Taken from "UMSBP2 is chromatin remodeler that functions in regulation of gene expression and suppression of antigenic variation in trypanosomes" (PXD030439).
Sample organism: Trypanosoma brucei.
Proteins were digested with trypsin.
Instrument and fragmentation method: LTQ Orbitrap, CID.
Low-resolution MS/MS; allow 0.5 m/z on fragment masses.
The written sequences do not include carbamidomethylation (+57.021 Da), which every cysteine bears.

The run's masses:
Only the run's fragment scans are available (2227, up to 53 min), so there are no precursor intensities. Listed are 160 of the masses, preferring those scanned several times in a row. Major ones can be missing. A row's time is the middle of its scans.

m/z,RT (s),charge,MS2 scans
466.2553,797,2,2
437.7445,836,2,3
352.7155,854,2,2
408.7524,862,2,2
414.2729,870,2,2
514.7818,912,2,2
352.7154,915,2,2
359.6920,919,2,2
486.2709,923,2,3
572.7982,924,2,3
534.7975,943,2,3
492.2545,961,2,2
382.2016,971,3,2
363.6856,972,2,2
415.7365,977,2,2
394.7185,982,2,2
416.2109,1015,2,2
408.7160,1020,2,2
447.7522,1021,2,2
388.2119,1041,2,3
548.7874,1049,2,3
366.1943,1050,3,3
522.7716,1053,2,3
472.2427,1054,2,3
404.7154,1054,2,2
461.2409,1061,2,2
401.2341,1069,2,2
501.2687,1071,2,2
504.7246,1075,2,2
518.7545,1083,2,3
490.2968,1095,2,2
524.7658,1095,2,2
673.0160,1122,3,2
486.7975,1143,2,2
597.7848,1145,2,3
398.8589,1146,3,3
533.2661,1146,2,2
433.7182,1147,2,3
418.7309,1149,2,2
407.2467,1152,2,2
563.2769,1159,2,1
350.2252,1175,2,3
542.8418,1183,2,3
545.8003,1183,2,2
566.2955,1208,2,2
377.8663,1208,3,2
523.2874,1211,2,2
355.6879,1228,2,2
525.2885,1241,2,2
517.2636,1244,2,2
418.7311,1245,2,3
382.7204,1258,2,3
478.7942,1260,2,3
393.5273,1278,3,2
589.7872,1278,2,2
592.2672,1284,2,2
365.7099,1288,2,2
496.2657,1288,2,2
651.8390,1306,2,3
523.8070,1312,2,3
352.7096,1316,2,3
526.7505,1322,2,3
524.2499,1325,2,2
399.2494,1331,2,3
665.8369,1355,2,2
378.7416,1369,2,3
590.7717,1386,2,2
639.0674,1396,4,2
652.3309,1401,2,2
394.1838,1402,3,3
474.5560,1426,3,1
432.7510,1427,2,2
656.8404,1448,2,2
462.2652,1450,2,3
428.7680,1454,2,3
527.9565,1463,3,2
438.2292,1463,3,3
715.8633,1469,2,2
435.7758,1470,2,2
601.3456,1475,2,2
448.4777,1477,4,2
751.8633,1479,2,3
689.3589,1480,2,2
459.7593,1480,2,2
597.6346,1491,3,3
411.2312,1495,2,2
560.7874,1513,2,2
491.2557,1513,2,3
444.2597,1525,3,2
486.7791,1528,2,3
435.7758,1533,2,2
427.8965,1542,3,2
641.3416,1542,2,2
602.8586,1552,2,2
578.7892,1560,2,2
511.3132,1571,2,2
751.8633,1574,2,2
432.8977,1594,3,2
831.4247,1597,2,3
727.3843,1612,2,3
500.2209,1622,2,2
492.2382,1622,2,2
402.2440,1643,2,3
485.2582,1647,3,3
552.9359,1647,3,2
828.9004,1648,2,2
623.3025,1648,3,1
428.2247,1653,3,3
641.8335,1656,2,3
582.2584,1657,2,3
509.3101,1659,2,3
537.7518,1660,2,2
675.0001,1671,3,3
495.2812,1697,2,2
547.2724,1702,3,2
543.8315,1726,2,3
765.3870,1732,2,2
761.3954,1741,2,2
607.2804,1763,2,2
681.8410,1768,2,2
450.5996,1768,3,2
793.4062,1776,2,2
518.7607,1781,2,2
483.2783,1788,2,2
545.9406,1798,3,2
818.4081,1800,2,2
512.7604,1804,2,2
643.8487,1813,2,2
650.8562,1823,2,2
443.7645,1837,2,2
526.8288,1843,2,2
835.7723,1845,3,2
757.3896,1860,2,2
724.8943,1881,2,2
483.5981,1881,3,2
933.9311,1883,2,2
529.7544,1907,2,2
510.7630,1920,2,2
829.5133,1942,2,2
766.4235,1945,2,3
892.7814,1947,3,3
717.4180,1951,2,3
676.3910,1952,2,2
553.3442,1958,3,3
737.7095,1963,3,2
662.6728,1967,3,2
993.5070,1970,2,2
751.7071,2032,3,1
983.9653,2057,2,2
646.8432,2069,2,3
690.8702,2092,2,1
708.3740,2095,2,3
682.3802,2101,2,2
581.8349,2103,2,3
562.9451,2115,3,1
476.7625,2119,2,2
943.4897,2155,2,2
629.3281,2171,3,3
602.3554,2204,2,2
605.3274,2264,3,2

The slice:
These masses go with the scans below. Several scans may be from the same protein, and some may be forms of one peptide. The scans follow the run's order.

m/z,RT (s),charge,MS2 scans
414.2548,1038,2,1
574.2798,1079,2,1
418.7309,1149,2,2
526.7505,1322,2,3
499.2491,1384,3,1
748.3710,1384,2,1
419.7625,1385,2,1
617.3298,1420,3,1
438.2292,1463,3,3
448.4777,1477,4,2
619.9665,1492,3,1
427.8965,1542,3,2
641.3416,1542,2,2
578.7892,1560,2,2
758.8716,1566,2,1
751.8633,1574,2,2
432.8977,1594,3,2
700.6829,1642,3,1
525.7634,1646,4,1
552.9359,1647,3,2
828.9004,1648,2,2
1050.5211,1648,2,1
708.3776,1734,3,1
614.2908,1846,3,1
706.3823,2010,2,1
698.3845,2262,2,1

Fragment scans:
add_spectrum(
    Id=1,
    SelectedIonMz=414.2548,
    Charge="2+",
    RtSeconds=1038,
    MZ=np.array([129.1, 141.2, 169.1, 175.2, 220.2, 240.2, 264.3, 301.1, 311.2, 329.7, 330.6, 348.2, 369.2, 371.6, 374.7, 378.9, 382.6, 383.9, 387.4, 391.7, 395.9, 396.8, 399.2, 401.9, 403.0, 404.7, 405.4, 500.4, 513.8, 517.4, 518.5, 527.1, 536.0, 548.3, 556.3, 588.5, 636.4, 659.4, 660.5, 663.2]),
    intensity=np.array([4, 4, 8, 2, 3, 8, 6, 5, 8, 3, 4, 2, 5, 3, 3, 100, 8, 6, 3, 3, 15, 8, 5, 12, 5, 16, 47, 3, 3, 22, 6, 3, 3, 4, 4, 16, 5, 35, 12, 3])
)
Peak assignments:
y5: 517.4
y6: 588.5
y7: 659.4
y8^2: 378.9
b2: 169.1
b3: 240.2
b4: 311.2
y1-18: 129.1
y5-17: 500.4
a2: 141.2
precursor-18^2: 405.4
y5 M+1: 518.5
y7 M+1: 660.5
Peptide call: APAAGVITK
Chance of being right: 98%
Protein: Dihydrolipoamide acetyltransferase component of pyruvate dehydrogenase complex (Tb11.01.3550, Q383B2)

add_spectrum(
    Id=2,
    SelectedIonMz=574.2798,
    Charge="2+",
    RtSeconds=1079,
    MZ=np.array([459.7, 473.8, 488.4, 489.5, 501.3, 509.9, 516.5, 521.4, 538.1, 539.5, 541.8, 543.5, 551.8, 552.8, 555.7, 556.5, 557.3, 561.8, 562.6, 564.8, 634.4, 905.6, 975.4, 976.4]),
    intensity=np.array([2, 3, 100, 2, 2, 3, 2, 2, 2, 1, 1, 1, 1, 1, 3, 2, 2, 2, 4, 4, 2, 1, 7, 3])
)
Peak assignments:
y5: 521.4
y9: 975.4
y9^2: 488.4
y9 M+1: 976.4
Peptide call: TAPDEISEASK
Chance of being right: 90%
Protein: C3H1-type domain-containing protein (Tb11.02.1470, Q386B7)

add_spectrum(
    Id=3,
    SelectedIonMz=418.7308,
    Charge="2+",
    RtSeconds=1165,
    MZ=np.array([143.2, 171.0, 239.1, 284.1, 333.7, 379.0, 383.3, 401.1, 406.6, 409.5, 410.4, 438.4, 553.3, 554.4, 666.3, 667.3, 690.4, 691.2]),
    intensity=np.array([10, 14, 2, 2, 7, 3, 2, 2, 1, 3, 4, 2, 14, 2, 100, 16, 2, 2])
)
Peak assignments:
y4: 553.3
y5: 666.3
y5^2: 333.7
b2: 171.0
b3: 284.1
b6: 690.4
a2: 143.2
y4 M+1: 554.4
y5 M+1: 667.3
Peptide call: AVIDYQK
Chance of being right: 99%
Protein: S-adenosylmethionine synthase (Tb06.30P15.610, Q586G3)

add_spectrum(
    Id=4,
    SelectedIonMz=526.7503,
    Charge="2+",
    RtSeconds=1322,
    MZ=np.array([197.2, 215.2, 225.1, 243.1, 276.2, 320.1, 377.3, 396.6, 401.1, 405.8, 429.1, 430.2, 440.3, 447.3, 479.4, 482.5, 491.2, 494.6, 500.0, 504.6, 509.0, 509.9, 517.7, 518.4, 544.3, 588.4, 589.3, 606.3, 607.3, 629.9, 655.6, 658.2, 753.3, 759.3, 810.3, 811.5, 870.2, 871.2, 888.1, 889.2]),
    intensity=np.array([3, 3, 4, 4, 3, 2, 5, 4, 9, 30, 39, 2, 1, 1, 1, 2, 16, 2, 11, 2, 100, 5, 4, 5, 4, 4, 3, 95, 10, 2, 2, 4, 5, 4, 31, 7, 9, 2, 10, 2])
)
Peak assignments:
y2: 276.2
y4: 491.2
y5: 606.3
y6: 753.3
y7: 810.3
y7^2: 405.8
b2: 243.1
b4: 447.3
y5-18: 588.4
b2-18: 225.1
b5-18: 544.3
b6-18: 658.2
b7-18: 759.3
a2: 215.2
precursor-18^2: 517.7
y5 M+1: 607.3
y7 M+1: 811.5
Peptide call: EIGFDNTEK
Chance of being right: 99%
Protein: S-adenosylmethionine synthase (Tb06.30P15.610, Q586G3)

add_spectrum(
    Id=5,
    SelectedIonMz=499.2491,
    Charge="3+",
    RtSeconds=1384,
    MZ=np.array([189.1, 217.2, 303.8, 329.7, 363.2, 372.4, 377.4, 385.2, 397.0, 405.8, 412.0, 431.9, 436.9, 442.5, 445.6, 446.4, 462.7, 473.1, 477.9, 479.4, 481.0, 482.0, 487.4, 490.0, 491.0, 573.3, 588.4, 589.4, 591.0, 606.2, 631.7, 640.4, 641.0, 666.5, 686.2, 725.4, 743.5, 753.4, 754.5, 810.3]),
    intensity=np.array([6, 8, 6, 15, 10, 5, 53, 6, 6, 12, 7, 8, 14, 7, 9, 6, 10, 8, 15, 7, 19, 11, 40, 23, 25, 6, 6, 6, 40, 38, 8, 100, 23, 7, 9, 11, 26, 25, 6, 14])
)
Against scan 4, the neutral mass is about 443.24 Da heavier. Recurring here: that scan's y4, y5, y6, y7 and y7^2.
Peak assignments:
y4: 491.0
y5: 606.2
y5^2: 303.8
y6: 753.4
y7: 810.3
y7^2: 405.8
y8^2: 462.7
y10^2: 591.0
y11^2: 640.4
b2: 217.2
b5: 573.3
b7: 743.5
b7^2: 372.4
b8^2: 445.6
b7-18: 725.4
b7-18^2: 363.2
b8-18^2: 436.9
b12-18^2: 666.5
y6^2 or y3: 377.4
y6 M+1: 754.5
Peptide call: DTVKEIGFDNTEK
Chance of being right: 99%
Protein: S-adenosylmethionine synthase (Tb06.30P15.610, Q586G3)

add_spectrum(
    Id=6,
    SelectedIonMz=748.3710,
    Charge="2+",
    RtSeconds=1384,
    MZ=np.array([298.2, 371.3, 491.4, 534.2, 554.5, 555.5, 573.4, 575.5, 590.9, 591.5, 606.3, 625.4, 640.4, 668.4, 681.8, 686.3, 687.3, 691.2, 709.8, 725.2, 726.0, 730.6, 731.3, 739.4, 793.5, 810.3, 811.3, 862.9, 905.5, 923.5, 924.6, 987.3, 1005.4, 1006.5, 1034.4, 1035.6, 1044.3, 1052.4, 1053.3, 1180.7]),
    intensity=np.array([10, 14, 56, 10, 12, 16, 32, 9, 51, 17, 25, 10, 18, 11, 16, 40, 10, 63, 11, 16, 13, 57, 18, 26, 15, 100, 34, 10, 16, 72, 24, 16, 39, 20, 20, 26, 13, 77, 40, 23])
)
The same neutral mass as scan 5, at another charge and at about the same time. Shared peaks include scan 5's b5, y4, y5, y7, y10^2 and y11^2.
Peak assignments:
y4: 491.4
y5: 606.3
y7: 810.3
y8: 923.5
y9: 1052.4
y10: 1180.7
y10^2: 590.9
y11^2: 640.4
y12^2: 691.2
b5: 573.4
b6: 686.3
b9: 1005.4
y9-18: 1034.4
b3-18: 298.2
b5-18: 555.5
b6-18: 668.4
precursor-18^2: 739.4
b6 M+1: 687.3
y7 M+1: 811.3
y8 M+1: 924.6
b9 M+1: 1006.5
y9 M+1: 1053.3
Peptide call: DTVKEIGFDNTEK
Chance of being right: 99%
Protein: S-adenosylmethionine synthase (Tb06.30P15.610, Q586G3)

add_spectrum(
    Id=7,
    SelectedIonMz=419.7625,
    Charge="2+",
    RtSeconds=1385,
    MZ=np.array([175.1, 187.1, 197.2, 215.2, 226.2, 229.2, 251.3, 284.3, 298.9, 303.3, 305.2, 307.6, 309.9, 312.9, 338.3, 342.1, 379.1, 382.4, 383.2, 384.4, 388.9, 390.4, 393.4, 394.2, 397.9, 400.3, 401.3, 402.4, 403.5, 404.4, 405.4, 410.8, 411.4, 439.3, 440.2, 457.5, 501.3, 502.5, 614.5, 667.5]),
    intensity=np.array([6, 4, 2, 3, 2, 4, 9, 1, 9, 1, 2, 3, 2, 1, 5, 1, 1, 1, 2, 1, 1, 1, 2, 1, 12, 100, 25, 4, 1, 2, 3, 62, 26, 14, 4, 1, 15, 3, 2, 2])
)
Peak assignments:
y1: 175.1
y3: 400.3
y4: 501.3
y4^2: 251.3
b3: 338.3
b4: 439.3
y3-17: 383.2
y5-18^2: 298.9
a2: 197.2
precursor-18^2: 410.8
y3 M+1: 401.3
b4 M+1: 440.2
y4 M+1: 502.5
Peptide call: (-17.03)-QLLTPKR
Chance of being right: 99%
Protein: S-adenosylmethionine synthase (Tb06.30P15.610, Q586G3)

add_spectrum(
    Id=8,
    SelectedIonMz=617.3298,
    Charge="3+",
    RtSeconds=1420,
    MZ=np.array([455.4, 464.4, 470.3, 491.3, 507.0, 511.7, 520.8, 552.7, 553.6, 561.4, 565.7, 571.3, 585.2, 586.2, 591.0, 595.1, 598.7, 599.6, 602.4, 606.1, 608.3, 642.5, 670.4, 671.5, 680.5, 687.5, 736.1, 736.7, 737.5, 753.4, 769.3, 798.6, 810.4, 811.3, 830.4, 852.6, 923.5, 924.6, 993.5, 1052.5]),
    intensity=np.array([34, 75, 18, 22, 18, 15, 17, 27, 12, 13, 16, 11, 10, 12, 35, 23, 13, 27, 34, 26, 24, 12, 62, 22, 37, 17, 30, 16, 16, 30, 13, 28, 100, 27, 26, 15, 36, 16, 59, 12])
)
Relative to scan 6, the neutral mass is about 354.24 Da heavier. The peaks in common include scan 6's y4, y7, y8, y9 and y10^2.
Peak assignments:
y4: 491.3
y6: 753.4
y7: 810.4
y8: 923.5
y9: 1052.5
y10^2: 591.0
b4: 470.3
b5: 571.3
b6: 670.4
b7: 798.6
b8^2: 464.4
b9^2: 520.8
b12^2: 680.5
b13^2: 737.5
b15^2: 852.6
b8-18^2: 455.4
b6 M+1: 671.5
y7 M+1: 811.3
y8 M+1: 924.6
Peptide call: VVRDTVKEIGFDNTEK
Chance of being right: 99%
Protein: S-adenosylmethionine synthase (Tb06.30P15.610, Q586G3)

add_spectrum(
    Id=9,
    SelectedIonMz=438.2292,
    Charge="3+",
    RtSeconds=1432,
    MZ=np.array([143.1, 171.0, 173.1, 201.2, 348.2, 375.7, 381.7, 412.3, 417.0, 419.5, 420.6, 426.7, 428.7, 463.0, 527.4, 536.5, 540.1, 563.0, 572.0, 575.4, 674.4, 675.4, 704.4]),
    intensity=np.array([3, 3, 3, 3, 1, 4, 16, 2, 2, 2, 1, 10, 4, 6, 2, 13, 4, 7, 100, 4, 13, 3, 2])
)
Peak assignments:
y7^2: 463.0
y8^2: 536.5
y9^2: 572.0
y9^3: 381.7
y10^3: 419.5
b2: 171.0
y8-18^2: 527.4
a2: 143.1
Peptide call: GLAM(+15.99)TYSELRR
Chance of being right: 90%
Protein: S-adenosylmethionine synthase (Tb06.30P15.610, Q586G3)

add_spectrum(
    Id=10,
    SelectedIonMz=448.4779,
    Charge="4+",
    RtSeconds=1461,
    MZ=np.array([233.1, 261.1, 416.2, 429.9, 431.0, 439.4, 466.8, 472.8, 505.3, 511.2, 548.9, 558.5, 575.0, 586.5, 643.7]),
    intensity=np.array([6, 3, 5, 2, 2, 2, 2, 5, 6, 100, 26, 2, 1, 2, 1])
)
Peak assignments:
y4: 416.2
y13^3: 511.2
y14^3: 548.9
b2: 261.1
b4: 505.3
a2: 233.1
Peptide call: FLDENTKYHLNPSGR
Chance of being right: 99%
Protein: S-adenosylmethionine synthase (Tb06.30P15.610, Q586G3)

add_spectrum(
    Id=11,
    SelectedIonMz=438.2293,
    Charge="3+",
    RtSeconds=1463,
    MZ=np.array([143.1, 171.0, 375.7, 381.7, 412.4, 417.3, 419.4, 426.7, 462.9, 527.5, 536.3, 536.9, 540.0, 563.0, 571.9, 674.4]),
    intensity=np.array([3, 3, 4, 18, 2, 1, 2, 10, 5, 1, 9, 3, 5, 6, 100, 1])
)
The same precursor as scan 9. The peaks in common include that scan's b2, y7^2, y8^2, y9^2, y9^3 and y10^3.
Peak assignments:
y7^2: 462.9
y8^2: 536.3
y9^2: 571.9
y9^3: 381.7
y10^3: 419.4
b2: 171.0
y9-18^2: 563.0
a2: 143.1
b8-18^2 or b8-17^2: 426.7
Peptide call: GLAM(+15.99)TYSELRR
Chance of being right: 90%
Protein: S-adenosylmethionine synthase (Tb06.30P15.610, Q586G3)

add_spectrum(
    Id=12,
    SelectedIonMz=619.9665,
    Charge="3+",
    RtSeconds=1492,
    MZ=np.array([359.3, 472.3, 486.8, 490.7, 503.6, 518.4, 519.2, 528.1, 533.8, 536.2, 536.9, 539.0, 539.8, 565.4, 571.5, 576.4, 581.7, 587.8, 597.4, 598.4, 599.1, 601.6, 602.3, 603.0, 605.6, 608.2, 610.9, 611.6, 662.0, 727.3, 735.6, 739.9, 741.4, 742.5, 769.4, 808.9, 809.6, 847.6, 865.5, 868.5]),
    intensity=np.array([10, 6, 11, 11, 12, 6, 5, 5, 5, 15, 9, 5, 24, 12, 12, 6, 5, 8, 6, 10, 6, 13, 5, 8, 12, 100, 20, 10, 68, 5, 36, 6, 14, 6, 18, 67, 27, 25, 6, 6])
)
Peak assignments:
y3: 359.3
y7: 769.4
y8: 868.5
y9^2: 503.6
y12^2: 662.0
y13^2: 735.6
y13^3: 490.7
y14^2: 808.9
y14^3: 539.8
y15^2: 865.5
b4-18: 518.4
b8-18^2: 486.8
b13-18^2: 741.4
b15-18^2: 847.6
b4 or y5-17: 536.2
b15^3 or y15-18^3: 571.5
Peptide call: QIFFTSEHVSEGHPDK
Chance of being right: 99%
Protein: S-adenosylmethionine synthase (Tb06.30P15.610, Q586G3)

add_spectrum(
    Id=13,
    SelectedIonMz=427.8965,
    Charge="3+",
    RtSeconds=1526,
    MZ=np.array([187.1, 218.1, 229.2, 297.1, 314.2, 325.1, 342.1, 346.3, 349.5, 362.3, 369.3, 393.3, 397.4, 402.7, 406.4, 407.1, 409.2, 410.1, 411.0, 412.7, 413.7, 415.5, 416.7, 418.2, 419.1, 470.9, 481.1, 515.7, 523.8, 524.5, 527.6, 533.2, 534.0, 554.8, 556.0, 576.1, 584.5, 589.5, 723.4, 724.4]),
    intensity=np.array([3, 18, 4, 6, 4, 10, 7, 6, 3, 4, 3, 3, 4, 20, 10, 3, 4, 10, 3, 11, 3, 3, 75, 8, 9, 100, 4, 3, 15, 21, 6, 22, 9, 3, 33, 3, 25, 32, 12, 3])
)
Peak assignments:
y2: 218.1
y8^2: 470.9
y10^2: 556.0
y11^2: 584.5
b3: 229.2
b4: 342.1
b10^2: 533.2
b4-17: 325.1
b10-18^2: 523.8
Peptide call: NGGLPWARPDAK
Chance of being right: 90%
Protein: S-adenosylmethionine synthase (Tb06.30P15.610, Q586G3)

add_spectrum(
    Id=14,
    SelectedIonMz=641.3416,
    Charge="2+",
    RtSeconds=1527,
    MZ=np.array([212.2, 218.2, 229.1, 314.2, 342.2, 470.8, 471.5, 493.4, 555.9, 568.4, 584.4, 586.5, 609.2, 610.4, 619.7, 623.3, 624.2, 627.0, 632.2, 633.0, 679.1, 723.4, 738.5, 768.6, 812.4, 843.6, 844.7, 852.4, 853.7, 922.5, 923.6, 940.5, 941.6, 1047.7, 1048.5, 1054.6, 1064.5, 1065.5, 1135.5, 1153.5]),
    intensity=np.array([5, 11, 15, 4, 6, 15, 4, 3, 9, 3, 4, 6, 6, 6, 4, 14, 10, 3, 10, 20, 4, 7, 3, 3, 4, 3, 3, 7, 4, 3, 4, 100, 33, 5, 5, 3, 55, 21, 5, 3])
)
Same neutral mass as scan 13, in a different charge state and at about the same time. Recurring here: scan 13's b3, b4, y2, y8^2, y10^2 and y11^2.
Peak assignments:
y2: 218.2
y5: 586.5
y7: 843.6
y8: 940.5
y8^2: 470.8
y10^2: 555.9
y11^2: 584.4
b3: 229.1
b4: 342.2
b8: 852.4
b10: 1064.5
b11: 1135.5
y8-18: 922.5
b3-17: 212.2
a4: 314.2
precursor-18^2: 632.2
y8 M+1: 941.6
b10 M+1: 1065.5
Peptide call: NGGLPWARPDAK
Chance of being right: 99%
Protein: S-adenosylmethionine synthase (Tb06.30P15.610, Q586G3)

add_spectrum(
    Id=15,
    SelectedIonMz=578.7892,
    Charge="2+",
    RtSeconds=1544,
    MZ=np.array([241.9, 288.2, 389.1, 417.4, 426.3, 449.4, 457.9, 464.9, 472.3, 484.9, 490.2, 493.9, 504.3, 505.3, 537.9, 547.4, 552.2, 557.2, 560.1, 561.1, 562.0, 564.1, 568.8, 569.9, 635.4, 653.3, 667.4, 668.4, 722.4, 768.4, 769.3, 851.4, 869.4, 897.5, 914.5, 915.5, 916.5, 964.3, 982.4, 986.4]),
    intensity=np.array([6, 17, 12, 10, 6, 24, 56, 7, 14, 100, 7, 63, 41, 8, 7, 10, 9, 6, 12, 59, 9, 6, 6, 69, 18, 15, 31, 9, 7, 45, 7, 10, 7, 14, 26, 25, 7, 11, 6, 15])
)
Peak assignments:
y2: 288.2
y3: 417.4
y4: 504.3
y5: 667.4
y6: 768.4
y7: 915.5
y8: 986.4
y8^2: 493.9
b4: 389.1
b5: 490.2
b6: 653.3
b8: 869.4
b9: 982.4
y7-18: 897.5
y7-18^2: 449.4
y8-18^2: 484.9
b5-18: 472.3
b6-18: 635.4
b7-18: 722.4
b8-18: 851.4
precursor-18^2: 569.9
y4 M+1: 505.3
y5 M+1: 668.4
y6 M+1: 769.3
y7 M+1: 916.5
Peptide call: GLAM(+15.99)TYSELR
Chance of being right: 99%
Protein: S-adenosylmethionine synthase (Tb06.30P15.610, Q586G3)

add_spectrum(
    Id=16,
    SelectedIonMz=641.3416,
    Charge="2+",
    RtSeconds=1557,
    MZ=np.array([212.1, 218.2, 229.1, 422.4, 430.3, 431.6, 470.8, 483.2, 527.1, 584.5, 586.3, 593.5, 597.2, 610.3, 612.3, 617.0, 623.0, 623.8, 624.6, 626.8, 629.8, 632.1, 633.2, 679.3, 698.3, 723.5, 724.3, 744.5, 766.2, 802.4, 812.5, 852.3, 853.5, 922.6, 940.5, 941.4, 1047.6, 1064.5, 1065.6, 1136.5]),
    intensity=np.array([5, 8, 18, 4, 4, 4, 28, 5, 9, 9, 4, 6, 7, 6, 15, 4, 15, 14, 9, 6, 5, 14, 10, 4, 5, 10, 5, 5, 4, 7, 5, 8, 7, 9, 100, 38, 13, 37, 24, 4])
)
The same precursor as scan 14. Shared peaks include scan 14's b3, b10, y2, y5, y8, y8^2 and y11^2.
Peak assignments:
y2: 218.2
y4: 430.3
y5: 586.3
y8: 940.5
y8^2: 470.8
y11^2: 584.5
b3: 229.1
b10: 1064.5
y8-18: 922.6
b3-17: 212.1
b7-17: 679.3
b10-17: 1047.6
precursor-18^2: 632.1
y8 M+1: 941.4
b10 M+1: 1065.6
Peptide call: NGGLPWARPDAK
Chance of being right: 99%
Protein: S-adenosylmethionine synthase (Tb06.30P15.610, Q586G3)

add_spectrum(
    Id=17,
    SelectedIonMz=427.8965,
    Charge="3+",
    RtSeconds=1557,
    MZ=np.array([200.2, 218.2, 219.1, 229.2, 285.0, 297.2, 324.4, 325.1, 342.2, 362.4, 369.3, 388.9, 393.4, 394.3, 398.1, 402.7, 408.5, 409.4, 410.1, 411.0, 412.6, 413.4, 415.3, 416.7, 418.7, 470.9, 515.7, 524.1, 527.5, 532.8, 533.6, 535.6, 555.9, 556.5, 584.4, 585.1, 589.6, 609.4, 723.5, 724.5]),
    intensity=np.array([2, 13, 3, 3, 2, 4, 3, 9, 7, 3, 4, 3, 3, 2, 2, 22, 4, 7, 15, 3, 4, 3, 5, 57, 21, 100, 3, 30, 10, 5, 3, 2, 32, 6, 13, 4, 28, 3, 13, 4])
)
Same precursor as scan 13. Recurring here: that scan's b3, b4, b10^2, y2, y8^2, y10^2 and y11^2.
Peak assignments:
y2: 218.2
y8^2: 470.9
y9^2: 527.5
y10^2: 555.9
y11^2: 584.4
b3: 229.2
b4: 342.2
b10^2: 532.8
y2-18: 200.2
b4-17: 325.1
b10-18^2: 524.1
Peptide call: NGGLPWARPDAK
Chance of being right: 90%
Protein: S-adenosylmethionine synthase (Tb06.30P15.610, Q586G3)

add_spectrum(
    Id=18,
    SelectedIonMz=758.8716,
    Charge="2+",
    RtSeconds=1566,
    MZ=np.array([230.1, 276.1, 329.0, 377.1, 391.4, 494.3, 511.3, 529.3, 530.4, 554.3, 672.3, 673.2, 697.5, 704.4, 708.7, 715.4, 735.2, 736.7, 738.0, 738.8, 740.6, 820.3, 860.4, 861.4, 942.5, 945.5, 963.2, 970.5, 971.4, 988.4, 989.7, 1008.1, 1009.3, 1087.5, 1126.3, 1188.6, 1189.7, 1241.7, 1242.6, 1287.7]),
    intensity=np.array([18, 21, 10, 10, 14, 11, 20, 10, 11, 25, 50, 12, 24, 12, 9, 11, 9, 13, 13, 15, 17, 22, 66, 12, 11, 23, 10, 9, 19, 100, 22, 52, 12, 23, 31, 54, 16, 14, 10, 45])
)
Peak assignments:
y2: 276.1
y3: 391.4
y4: 554.3
y5: 697.5
y6: 860.4
y7: 988.4
y8: 1087.5
y9: 1188.6
y10: 1287.7
y11^2: 708.7
b2: 230.1
b3: 329.0
b5: 529.3
b7: 820.3
b9: 1126.3
b10: 1241.7
y7-18: 970.5
y7-17: 971.4
b5-18: 511.3
b8-18: 945.5
y6 M+1: 861.4
y9 M+1: 1189.7
b10 M+1: 1242.6
Peptide call: TQVTVQYE(+14.02)YDTR
Chance of being right: 90%
Protein: S-adenosylmethionine synthase (Tb06.30P15.610, Q586G3)

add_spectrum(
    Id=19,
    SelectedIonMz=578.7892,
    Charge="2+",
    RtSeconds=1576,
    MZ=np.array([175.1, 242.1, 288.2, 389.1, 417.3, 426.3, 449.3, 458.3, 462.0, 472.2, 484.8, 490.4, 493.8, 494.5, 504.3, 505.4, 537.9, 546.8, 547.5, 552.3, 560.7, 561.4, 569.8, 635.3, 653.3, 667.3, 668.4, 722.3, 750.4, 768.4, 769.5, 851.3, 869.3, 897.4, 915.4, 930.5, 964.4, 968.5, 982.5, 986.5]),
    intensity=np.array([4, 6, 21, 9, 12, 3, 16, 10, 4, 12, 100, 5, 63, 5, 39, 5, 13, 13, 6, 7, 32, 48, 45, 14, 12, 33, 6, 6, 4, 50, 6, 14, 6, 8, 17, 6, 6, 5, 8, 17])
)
Same precursor as scan 15. Recurring here: scan 15's y2, y3, y4, y5, y6, y7, y8 and y8^2.
Peak assignments:
y1: 175.1
y2: 288.2
y3: 417.3
y4: 504.3
y5: 667.3
y6: 768.4
y7: 915.4
y7^2: 458.3
y8: 986.5
y8^2: 493.8
b3: 242.1
b4: 389.1
b5: 490.4
b6: 653.3
b8: 869.3
b9: 982.5
y6-18: 750.4
y7-18: 897.4
y7-18^2: 449.3
y8-18: 968.5
y8-18^2: 484.8
b5-18: 472.2
b6-18: 635.3
b7-18: 722.3
b8-18: 851.3
b9-18: 964.4
precursor-18^2: 569.8
y4 M+1: 505.4
y5 M+1: 668.4
y6 M+1: 769.5
Peptide call: GLAM(+15.99)TYSELR
Chance of being right: 99%
Protein: S-adenosylmethionine synthase (Tb06.30P15.610, Q586G3)

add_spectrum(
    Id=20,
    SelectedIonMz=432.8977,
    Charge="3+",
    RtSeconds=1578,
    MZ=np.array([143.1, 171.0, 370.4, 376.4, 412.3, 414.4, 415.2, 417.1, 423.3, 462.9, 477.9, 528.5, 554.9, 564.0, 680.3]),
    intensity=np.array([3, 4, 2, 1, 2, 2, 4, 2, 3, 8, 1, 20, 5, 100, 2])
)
Against scan 9, this peptide measures about 15.99 Da lighter. The peaks in common include scan 9's b2 and y7^2. Moved by the same mass, divided by the ion's charge: scan 9's y8^2 to 528.5, y9^2 to 564.0.
Peak assignments:
y6^2: 412.3
y7^2: 462.9
y8^2: 528.5
y9^2: 564.0
b2: 171.0
y9-18^2: 554.9
a2: 143.1
Peptide call: GLAMTYSELRR
Chance of being right: 90%
Protein: S-adenosylmethionine synthase (Tb06.30P15.610, Q586G3)

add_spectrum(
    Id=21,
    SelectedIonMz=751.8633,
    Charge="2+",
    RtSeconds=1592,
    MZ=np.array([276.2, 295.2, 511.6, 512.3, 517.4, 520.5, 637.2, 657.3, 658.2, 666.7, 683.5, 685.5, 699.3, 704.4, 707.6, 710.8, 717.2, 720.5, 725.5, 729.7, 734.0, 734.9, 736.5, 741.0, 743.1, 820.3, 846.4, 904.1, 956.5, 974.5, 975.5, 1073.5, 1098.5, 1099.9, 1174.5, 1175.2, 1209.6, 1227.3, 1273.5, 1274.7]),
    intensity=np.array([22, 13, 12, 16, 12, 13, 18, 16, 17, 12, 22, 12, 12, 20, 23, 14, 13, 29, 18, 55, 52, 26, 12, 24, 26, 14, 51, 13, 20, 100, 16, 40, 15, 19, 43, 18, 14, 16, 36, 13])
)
Relative to scan 18, the neutral mass is about 14.02 Da lighter. The peaks in common include scan 18's b7 and y2. Moved by the same mass: scan 18's b10 to 1227.3, y5 to 683.5, y6 to 846.4, y7 to 974.5, y8 to 1073.5.
Peak assignments:
y2: 276.2
y5: 683.5
y6: 846.4
y7: 974.5
y8: 1073.5
y9: 1174.5
y10: 1273.5
b6: 657.3
b7: 820.3
b10: 1227.3
y7-18: 956.5
b5-17: 512.3
b10-18: 1209.6
precursor-18^2: 743.1
y7 M+1: 975.5
Peptide call: TQVTVQYEYDTR
Chance of being right: 99%
Protein: S-adenosylmethionine synthase (Tb06.30P15.610, Q586G3)

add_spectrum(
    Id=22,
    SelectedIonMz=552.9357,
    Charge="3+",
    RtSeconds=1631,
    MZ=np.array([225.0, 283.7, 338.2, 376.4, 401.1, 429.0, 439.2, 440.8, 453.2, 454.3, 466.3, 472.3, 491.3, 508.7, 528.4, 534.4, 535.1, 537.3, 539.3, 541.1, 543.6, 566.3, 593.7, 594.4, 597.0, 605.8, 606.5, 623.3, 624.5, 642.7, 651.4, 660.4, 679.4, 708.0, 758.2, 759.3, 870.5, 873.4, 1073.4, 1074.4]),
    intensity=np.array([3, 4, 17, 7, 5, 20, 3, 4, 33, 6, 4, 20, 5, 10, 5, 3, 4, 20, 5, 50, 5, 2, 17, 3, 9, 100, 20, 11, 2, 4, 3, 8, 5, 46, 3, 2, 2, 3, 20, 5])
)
Peak assignments:
y2: 338.2
y3: 453.2
y4: 566.3
y4^2: 283.7
y5: 623.3
y6^2: 376.4
y7^2: 440.8
y8^2: 491.3
y10^2: 605.8
y11^2: 679.4
y12^2: 708.0
y12^3: 472.3
b12^2: 660.4
y9-18^2: 539.3
y10-18^2: 597.0
b2-18: 225.0
b4-18: 429.0
b9-18^2: 508.7
b10-18: 1073.4
b10-18^2: 537.3
b11-18^2: 593.7
b12-18^2: 651.4
y3 M+1: 454.3
Peptide call: EIGFDNTEKGLDYR
Chance of being right: 99%
Protein: S-adenosylmethionine synthase (Tb06.30P15.610, Q586G3)

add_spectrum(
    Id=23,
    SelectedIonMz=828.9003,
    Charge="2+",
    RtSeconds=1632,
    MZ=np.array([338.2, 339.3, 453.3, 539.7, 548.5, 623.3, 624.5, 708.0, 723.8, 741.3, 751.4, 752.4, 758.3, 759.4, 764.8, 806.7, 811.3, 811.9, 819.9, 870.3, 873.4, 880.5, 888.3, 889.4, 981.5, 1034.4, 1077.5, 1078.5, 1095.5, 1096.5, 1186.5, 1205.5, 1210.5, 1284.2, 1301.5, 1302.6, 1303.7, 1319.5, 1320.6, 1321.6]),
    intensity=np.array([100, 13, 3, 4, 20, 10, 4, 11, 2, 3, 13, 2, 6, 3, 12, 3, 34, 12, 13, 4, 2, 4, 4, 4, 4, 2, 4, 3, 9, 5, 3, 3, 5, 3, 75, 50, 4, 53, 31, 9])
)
The same neutral mass as scan 22, in a different charge state and at about the same time. Recurring here: that scan's y2, y3, y5 and y12^2.
Peak assignments:
y2: 338.2
y3: 453.3
y5: 623.3
y6: 751.4
y7: 880.5
y8: 981.5
y9: 1095.5
y9^2: 548.5
y10: 1210.5
y12^2: 708.0
y13^2: 764.8
b9: 1034.4
b12: 1319.5
y9-18: 1077.5
b8-18: 888.3
b8-17: 889.4
b11-18: 1186.5
b12-18: 1301.5
precursor-18^2: 819.9
y5 M+1: 624.5
y6 M+1: 752.4
y9 M+1: 1096.5
b12-18 M+1: 1302.6
b12 M+1: 1320.6
Peptide call: EIGFDNTEKGLDYR
Chance of being right: 99%
Protein: S-adenosylmethionine synthase (Tb06.30P15.610, Q586G3)

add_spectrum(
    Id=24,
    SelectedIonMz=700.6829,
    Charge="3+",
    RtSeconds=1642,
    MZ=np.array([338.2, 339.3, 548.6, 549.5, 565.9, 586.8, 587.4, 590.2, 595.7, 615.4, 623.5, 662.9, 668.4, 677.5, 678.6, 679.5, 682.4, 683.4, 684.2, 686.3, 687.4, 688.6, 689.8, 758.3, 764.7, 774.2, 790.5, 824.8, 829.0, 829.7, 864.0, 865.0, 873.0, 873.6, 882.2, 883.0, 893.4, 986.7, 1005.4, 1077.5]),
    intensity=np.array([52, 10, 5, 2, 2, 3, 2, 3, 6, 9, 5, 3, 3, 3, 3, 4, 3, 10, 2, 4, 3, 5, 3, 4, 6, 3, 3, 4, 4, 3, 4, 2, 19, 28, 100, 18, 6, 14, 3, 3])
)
Against scan 23, the neutral mass is about 443.24 Da heavier. The peaks in common include that scan's y2, y5 and y13^2.
Peak assignments:
y2: 338.2
y5: 623.5
y11^2: 679.5
y13^2: 764.7
y14^2: 829.0
b6: 686.3
b9: 1005.4
b16^2: 882.2
b6-18: 668.4
b16-18^2: 873.0
Peptide call: DTVKEIGFDNTEKGLDYR
Chance of being right: 99%
Protein: S-adenosylmethionine synthase (Tb06.30P15.610, Q586G3)

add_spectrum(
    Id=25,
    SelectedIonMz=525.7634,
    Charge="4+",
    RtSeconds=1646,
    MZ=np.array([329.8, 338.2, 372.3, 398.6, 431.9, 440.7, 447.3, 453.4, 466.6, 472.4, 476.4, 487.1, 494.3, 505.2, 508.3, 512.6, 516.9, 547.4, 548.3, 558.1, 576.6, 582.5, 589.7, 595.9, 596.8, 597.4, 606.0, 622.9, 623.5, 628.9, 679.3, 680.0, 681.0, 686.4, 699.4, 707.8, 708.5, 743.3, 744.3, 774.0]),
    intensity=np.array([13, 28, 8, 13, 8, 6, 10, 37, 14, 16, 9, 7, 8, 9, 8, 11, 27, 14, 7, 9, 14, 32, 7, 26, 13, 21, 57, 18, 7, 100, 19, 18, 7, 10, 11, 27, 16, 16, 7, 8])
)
The same neutral mass as scan 24, at another charge and at about the same time. Shared peaks include scan 24's b6, y2 and y11^2.
Peak assignments:
y2: 338.2
y7^2: 440.7
y10^2: 606.0
y11^2: 679.3
y12^2: 707.8
y16^3: 628.9
b6: 686.4
b7: 743.3
b7^2: 372.3
b9-18^2: 494.3
y11^3 or y3: 453.4
b7 M+1: 744.3
Peptide call: DTVKEIGFDNTEKGLDYR
Chance of being right: 99%
Protein: S-adenosylmethionine synthase (Tb06.30P15.610, Q586G3)

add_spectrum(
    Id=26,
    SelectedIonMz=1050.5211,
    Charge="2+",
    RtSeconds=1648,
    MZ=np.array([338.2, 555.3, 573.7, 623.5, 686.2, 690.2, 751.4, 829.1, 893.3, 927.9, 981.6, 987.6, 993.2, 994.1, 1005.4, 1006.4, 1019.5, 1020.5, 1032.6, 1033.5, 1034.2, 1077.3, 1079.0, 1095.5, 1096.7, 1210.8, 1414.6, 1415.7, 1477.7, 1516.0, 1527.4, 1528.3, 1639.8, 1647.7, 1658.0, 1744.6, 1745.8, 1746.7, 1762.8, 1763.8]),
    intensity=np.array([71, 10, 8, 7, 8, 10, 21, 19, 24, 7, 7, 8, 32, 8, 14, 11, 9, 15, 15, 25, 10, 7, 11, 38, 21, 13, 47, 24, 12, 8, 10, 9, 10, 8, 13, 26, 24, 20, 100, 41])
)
The same neutral mass as scan 24, at another charge and at about the same time. Recurring here: scan 24's b6, b9, y2, y5 and y14^2.
Peak assignments:
y2: 338.2
y5: 623.5
y6: 751.4
y8: 981.6
y9: 1095.5
y12: 1414.6
y14^2: 829.1
y15^2: 893.3
y17^2: 993.2
b6: 686.2
b9: 1005.4
b13: 1477.7
b15: 1647.7
b16: 1762.8
y14-17: 1639.8
b5-18: 555.3
b9-18: 987.6
b9 M+1: 1006.4
y9 M+1: 1096.7
y12 M+1: 1415.7
b16 M+1: 1763.8
Peptide call: DTVKEIGFDNTEKGLDYR
Chance of being right: 99%
Protein: S-adenosylmethionine synthase (Tb06.30P15.610, Q586G3)

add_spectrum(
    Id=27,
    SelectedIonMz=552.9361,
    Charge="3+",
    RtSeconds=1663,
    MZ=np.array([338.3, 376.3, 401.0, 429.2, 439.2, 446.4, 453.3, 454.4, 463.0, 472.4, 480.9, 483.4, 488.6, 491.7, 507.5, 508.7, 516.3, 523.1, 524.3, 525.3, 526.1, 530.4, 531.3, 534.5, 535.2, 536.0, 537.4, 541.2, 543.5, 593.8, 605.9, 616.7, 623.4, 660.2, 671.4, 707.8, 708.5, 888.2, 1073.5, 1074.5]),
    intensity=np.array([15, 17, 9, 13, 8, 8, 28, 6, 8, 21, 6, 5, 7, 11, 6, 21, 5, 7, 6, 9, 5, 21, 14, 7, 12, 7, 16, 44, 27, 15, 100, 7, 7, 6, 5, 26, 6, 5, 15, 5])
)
The same neutral mass as scan 23, at another charge. Recurring here: that scan's y2, y3, y5 and y12^2.
Peak assignments:
y2: 338.3
y3: 453.3
y5: 623.4
y6^2: 376.3
y8^2: 491.7
y10^2: 605.9
y12^2: 707.8
y12^3: 472.4
b12^2: 660.2
b4-18: 429.2
b9-18^2: 508.7
b10-18: 1073.5
b10-18^2: 537.4
b11-18^2: 593.8
y3 M+1: 454.4
Peptide call: EIGFDNTEKGLDYR
Chance of being right: 99%
Protein: S-adenosylmethionine synthase (Tb06.30P15.610, Q586G3)

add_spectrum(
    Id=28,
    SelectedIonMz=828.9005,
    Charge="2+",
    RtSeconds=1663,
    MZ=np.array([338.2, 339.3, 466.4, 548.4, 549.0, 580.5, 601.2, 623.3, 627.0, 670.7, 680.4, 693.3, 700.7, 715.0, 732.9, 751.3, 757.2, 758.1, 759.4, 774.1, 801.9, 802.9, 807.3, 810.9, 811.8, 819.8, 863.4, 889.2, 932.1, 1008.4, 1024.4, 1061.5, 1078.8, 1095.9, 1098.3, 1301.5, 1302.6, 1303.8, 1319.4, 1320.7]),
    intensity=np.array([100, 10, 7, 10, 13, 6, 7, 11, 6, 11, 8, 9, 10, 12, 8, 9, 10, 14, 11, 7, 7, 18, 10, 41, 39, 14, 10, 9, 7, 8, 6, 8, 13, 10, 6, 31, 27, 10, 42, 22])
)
The same precursor as scan 23. Shared peaks include scan 23's b12, y2, y5 and y6.
Peak assignments:
y2: 338.2
y5: 623.3
y6: 751.3
b12: 1319.4
y7-17: 863.4
b7-18: 759.4
b12-18: 1301.5
y4-18 or y9^2: 548.4
precursor-18^2: 819.8
Peptide call: EIGFDNTEKGLDYR
Chance of being right: 90%
Protein: S-adenosylmethionine synthase (Tb06.30P15.610, Q586G3)

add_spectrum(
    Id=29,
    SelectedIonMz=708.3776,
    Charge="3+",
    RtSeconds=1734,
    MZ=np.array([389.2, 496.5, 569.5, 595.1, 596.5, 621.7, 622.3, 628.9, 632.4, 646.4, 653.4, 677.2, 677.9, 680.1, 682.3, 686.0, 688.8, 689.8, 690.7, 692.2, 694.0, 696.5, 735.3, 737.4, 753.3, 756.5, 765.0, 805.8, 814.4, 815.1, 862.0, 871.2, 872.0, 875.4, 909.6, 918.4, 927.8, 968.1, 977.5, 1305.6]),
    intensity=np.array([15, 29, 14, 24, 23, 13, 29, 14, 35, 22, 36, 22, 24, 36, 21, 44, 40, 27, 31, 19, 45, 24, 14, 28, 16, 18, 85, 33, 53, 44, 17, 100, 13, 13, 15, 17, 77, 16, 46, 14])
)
Peak assignments:
y3: 389.2
y5: 632.4
y8: 875.4
y11^2: 622.3
y12^2: 686.0
y14^2: 765.0
y15^2: 814.4
y16^2: 871.2
y17^2: 927.8
y18^2: 977.5
b5: 496.5
b7: 682.3
b8: 753.3
b13: 1305.6
b13^2: 653.4
y16-18^2: 862.0
y18-18^2: 968.1
b14-18^2: 694.0
b15-18^2: 737.4
b18-18^2: 909.6
b18^2 or y17-18^2: 918.4
Peptide call: VAVILVSAQHDDGVSNETIR
Chance of being right: 99%
Protein: S-adenosylmethionine synthase (Tb06.30P15.610, Q586G3)

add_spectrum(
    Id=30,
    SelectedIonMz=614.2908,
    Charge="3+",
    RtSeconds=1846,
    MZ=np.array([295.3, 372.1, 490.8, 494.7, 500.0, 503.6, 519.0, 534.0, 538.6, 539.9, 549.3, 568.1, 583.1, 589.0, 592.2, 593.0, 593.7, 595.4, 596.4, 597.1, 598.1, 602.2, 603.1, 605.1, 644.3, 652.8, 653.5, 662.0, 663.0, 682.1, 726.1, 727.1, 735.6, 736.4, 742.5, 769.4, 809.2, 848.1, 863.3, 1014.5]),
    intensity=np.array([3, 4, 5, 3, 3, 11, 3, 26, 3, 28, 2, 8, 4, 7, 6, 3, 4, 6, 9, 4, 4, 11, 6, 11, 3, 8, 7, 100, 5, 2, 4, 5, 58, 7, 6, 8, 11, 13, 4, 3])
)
Relative to scan 12, the neutral mass is about 17.03 Da lighter. Recurring here: that scan's y7, y9^2, y12^2, y13^2, y14^2 and y14^3.
Peak assignments:
y7: 769.4
y9^2: 503.6
y10^2: 568.1
y12^2: 662.0
y13^2: 735.6
y14^2: 809.2
y14^3: 539.9
b3: 372.1
b15^2: 848.1
y14-18^3 or y14-17^3: 534.0
b5-18 or y11-18^2: 602.2
Peptide call: (-17.03)-QIFFTSEHVSEGHPDK
Chance of being right: 99%
Protein: S-adenosylmethionine synthase (Tb06.30P15.610, Q586G3)

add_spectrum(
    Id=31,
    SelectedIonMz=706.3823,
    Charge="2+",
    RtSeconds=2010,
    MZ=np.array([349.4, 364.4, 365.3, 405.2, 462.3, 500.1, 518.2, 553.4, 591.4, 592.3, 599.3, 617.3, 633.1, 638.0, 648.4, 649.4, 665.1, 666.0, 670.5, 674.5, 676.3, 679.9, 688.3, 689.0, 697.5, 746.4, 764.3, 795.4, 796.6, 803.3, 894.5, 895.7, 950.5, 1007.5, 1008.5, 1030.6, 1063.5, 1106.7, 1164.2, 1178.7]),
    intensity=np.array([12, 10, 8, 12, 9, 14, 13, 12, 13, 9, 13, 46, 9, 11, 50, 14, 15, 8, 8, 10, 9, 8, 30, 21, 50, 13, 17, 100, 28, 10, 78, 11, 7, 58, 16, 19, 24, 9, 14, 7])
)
Peak assignments:
y3: 349.4
y4: 462.3
y5: 591.4
y6: 648.4
y7: 795.4
y8: 894.5
y9: 1007.5
y10: 1106.7
b4: 405.2
b5: 518.2
b6: 617.3
b7: 764.3
b9: 950.5
b10: 1063.5
b5-18: 500.1
b6-18: 599.3
b7-18: 746.4
b8-18: 803.3
precursor-18^2: 697.5
y6 M+1: 649.4
y7 M+1: 796.6
y9 M+1: 1008.5
Peptide call: TGM(+15.99)VLVFGEITTK
Chance of being right: 99%
Protein: S-adenosylmethionine synthase (Tb06.30P15.610, Q586G3)

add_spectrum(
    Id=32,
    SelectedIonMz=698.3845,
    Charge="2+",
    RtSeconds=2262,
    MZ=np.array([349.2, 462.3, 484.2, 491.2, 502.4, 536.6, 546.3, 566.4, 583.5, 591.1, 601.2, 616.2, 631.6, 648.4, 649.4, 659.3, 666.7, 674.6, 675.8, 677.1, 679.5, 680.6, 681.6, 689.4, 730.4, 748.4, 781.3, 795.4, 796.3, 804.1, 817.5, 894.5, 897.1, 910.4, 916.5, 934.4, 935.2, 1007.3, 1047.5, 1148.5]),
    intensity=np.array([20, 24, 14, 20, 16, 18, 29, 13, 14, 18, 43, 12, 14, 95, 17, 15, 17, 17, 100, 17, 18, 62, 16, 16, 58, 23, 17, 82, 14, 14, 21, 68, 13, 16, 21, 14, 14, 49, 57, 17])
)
Compared with scan 31, the neutral mass is about 16.00 Da lighter. Shared peaks include that scan's y3, y4, y5, y6, y7, y8 and y9. Shifted by that mass: that scan's b5 to 502.4, b6 to 601.2, b7 to 748.4, b9 to 934.4, b10 to 1047.5.
Peak assignments:
y3: 349.2
y4: 462.3
y5: 591.1
y6: 648.4
y7: 795.4
y8: 894.5
y9: 1007.3
b5: 502.4
b6: 601.2
b7: 748.4
b9: 934.4
b10: 1047.5
b11: 1148.5
b5-18: 484.2
b7-18: 730.4
b9-18: 916.5
precursor-18^2: 689.4
y6 M+1: 649.4
y7 M+1: 796.3
Peptide call: TGMVLVFGEITTK
Chance of being right: 99%
Protein: S-adenosylmethionine synthase (Tb06.30P15.610, Q586G3)

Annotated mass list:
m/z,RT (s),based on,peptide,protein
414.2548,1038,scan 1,APAAGVITK,Dihydrolipoamide acetyltransferase component of pyruvate dehydrogenase complex (Q383B2)
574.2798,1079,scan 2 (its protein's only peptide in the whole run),TAPDEISEASK,C3H1-type domain-containing protein (Q386B7) (rests on one peptide)
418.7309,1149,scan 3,AVIDYQK,Tb06.30P15.610
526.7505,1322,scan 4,EIGFDNTEK,Tb06.30P15.610
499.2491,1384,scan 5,DTVKEIGFDNTEK,Tb06.30P15.610
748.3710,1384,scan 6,DTVKEIGFDNTEK,Tb06.30P15.610
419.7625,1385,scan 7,(-17.03)-QLLTPKR,Tb06.30P15.610
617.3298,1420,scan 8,VVRDTVKEIGFDNTEK,Tb06.30P15.610
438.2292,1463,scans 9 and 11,GLAM(+15.99)TYSELRR,Tb06.30P15.610
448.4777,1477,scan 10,FLDENTKYHLNPSGR,Tb06.30P15.610
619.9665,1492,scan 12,QIFFTSEHVSEGHPDK,Tb06.30P15.610
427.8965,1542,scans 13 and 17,NGGLPWARPDAK,Tb06.30P15.610
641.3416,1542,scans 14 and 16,NGGLPWARPDAK,Tb06.30P15.610
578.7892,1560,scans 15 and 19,GLAM(+15.99)TYSELR,Tb06.30P15.610
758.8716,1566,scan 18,TQVTVQYE(+14.02)YDTR,Tb06.30P15.610
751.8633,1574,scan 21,TQVTVQYEYDTR,Tb06.30P15.610
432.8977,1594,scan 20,GLAMTYSELRR,Tb06.30P15.610
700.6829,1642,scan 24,DTVKEIGFDNTEKGLDYR,Tb06.30P15.610
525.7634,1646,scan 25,DTVKEIGFDNTEKGLDYR,Tb06.30P15.610
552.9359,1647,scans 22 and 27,EIGFDNTEKGLDYR,Tb06.30P15.610
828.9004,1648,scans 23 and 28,EIGFDNTEKGLDYR,Tb06.30P15.610
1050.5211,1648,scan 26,DTVKEIGFDNTEKGLDYR,Tb06.30P15.610
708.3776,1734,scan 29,VAVILVSAQHDDGVSNETIR,Tb06.30P15.610
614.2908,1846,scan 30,(-17.03)-QIFFTSEHVSEGHPDK,Tb06.30P15.610
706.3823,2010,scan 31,TGM(+15.99)VLVFGEITTK,Tb06.30P15.610
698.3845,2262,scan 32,TGMVLVFGEITTK,Tb06.30P15.610

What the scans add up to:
- Scans 3, 4, 5, 6, 7, 8, 9, 10, 11, 12, 13, 14, 15, 16, 17, 18, 19, 20, 21, 22, 23, 24, 25, 26, 27, 28, 29, 30, 31 and 32: 15 peptides of S-adenosylmethionine synthase (Tb06.30P15.610, Q586G3). These scans cover residues 5-20, 50-90, 146-180, 184-210 and 226-240 of its 397 residues.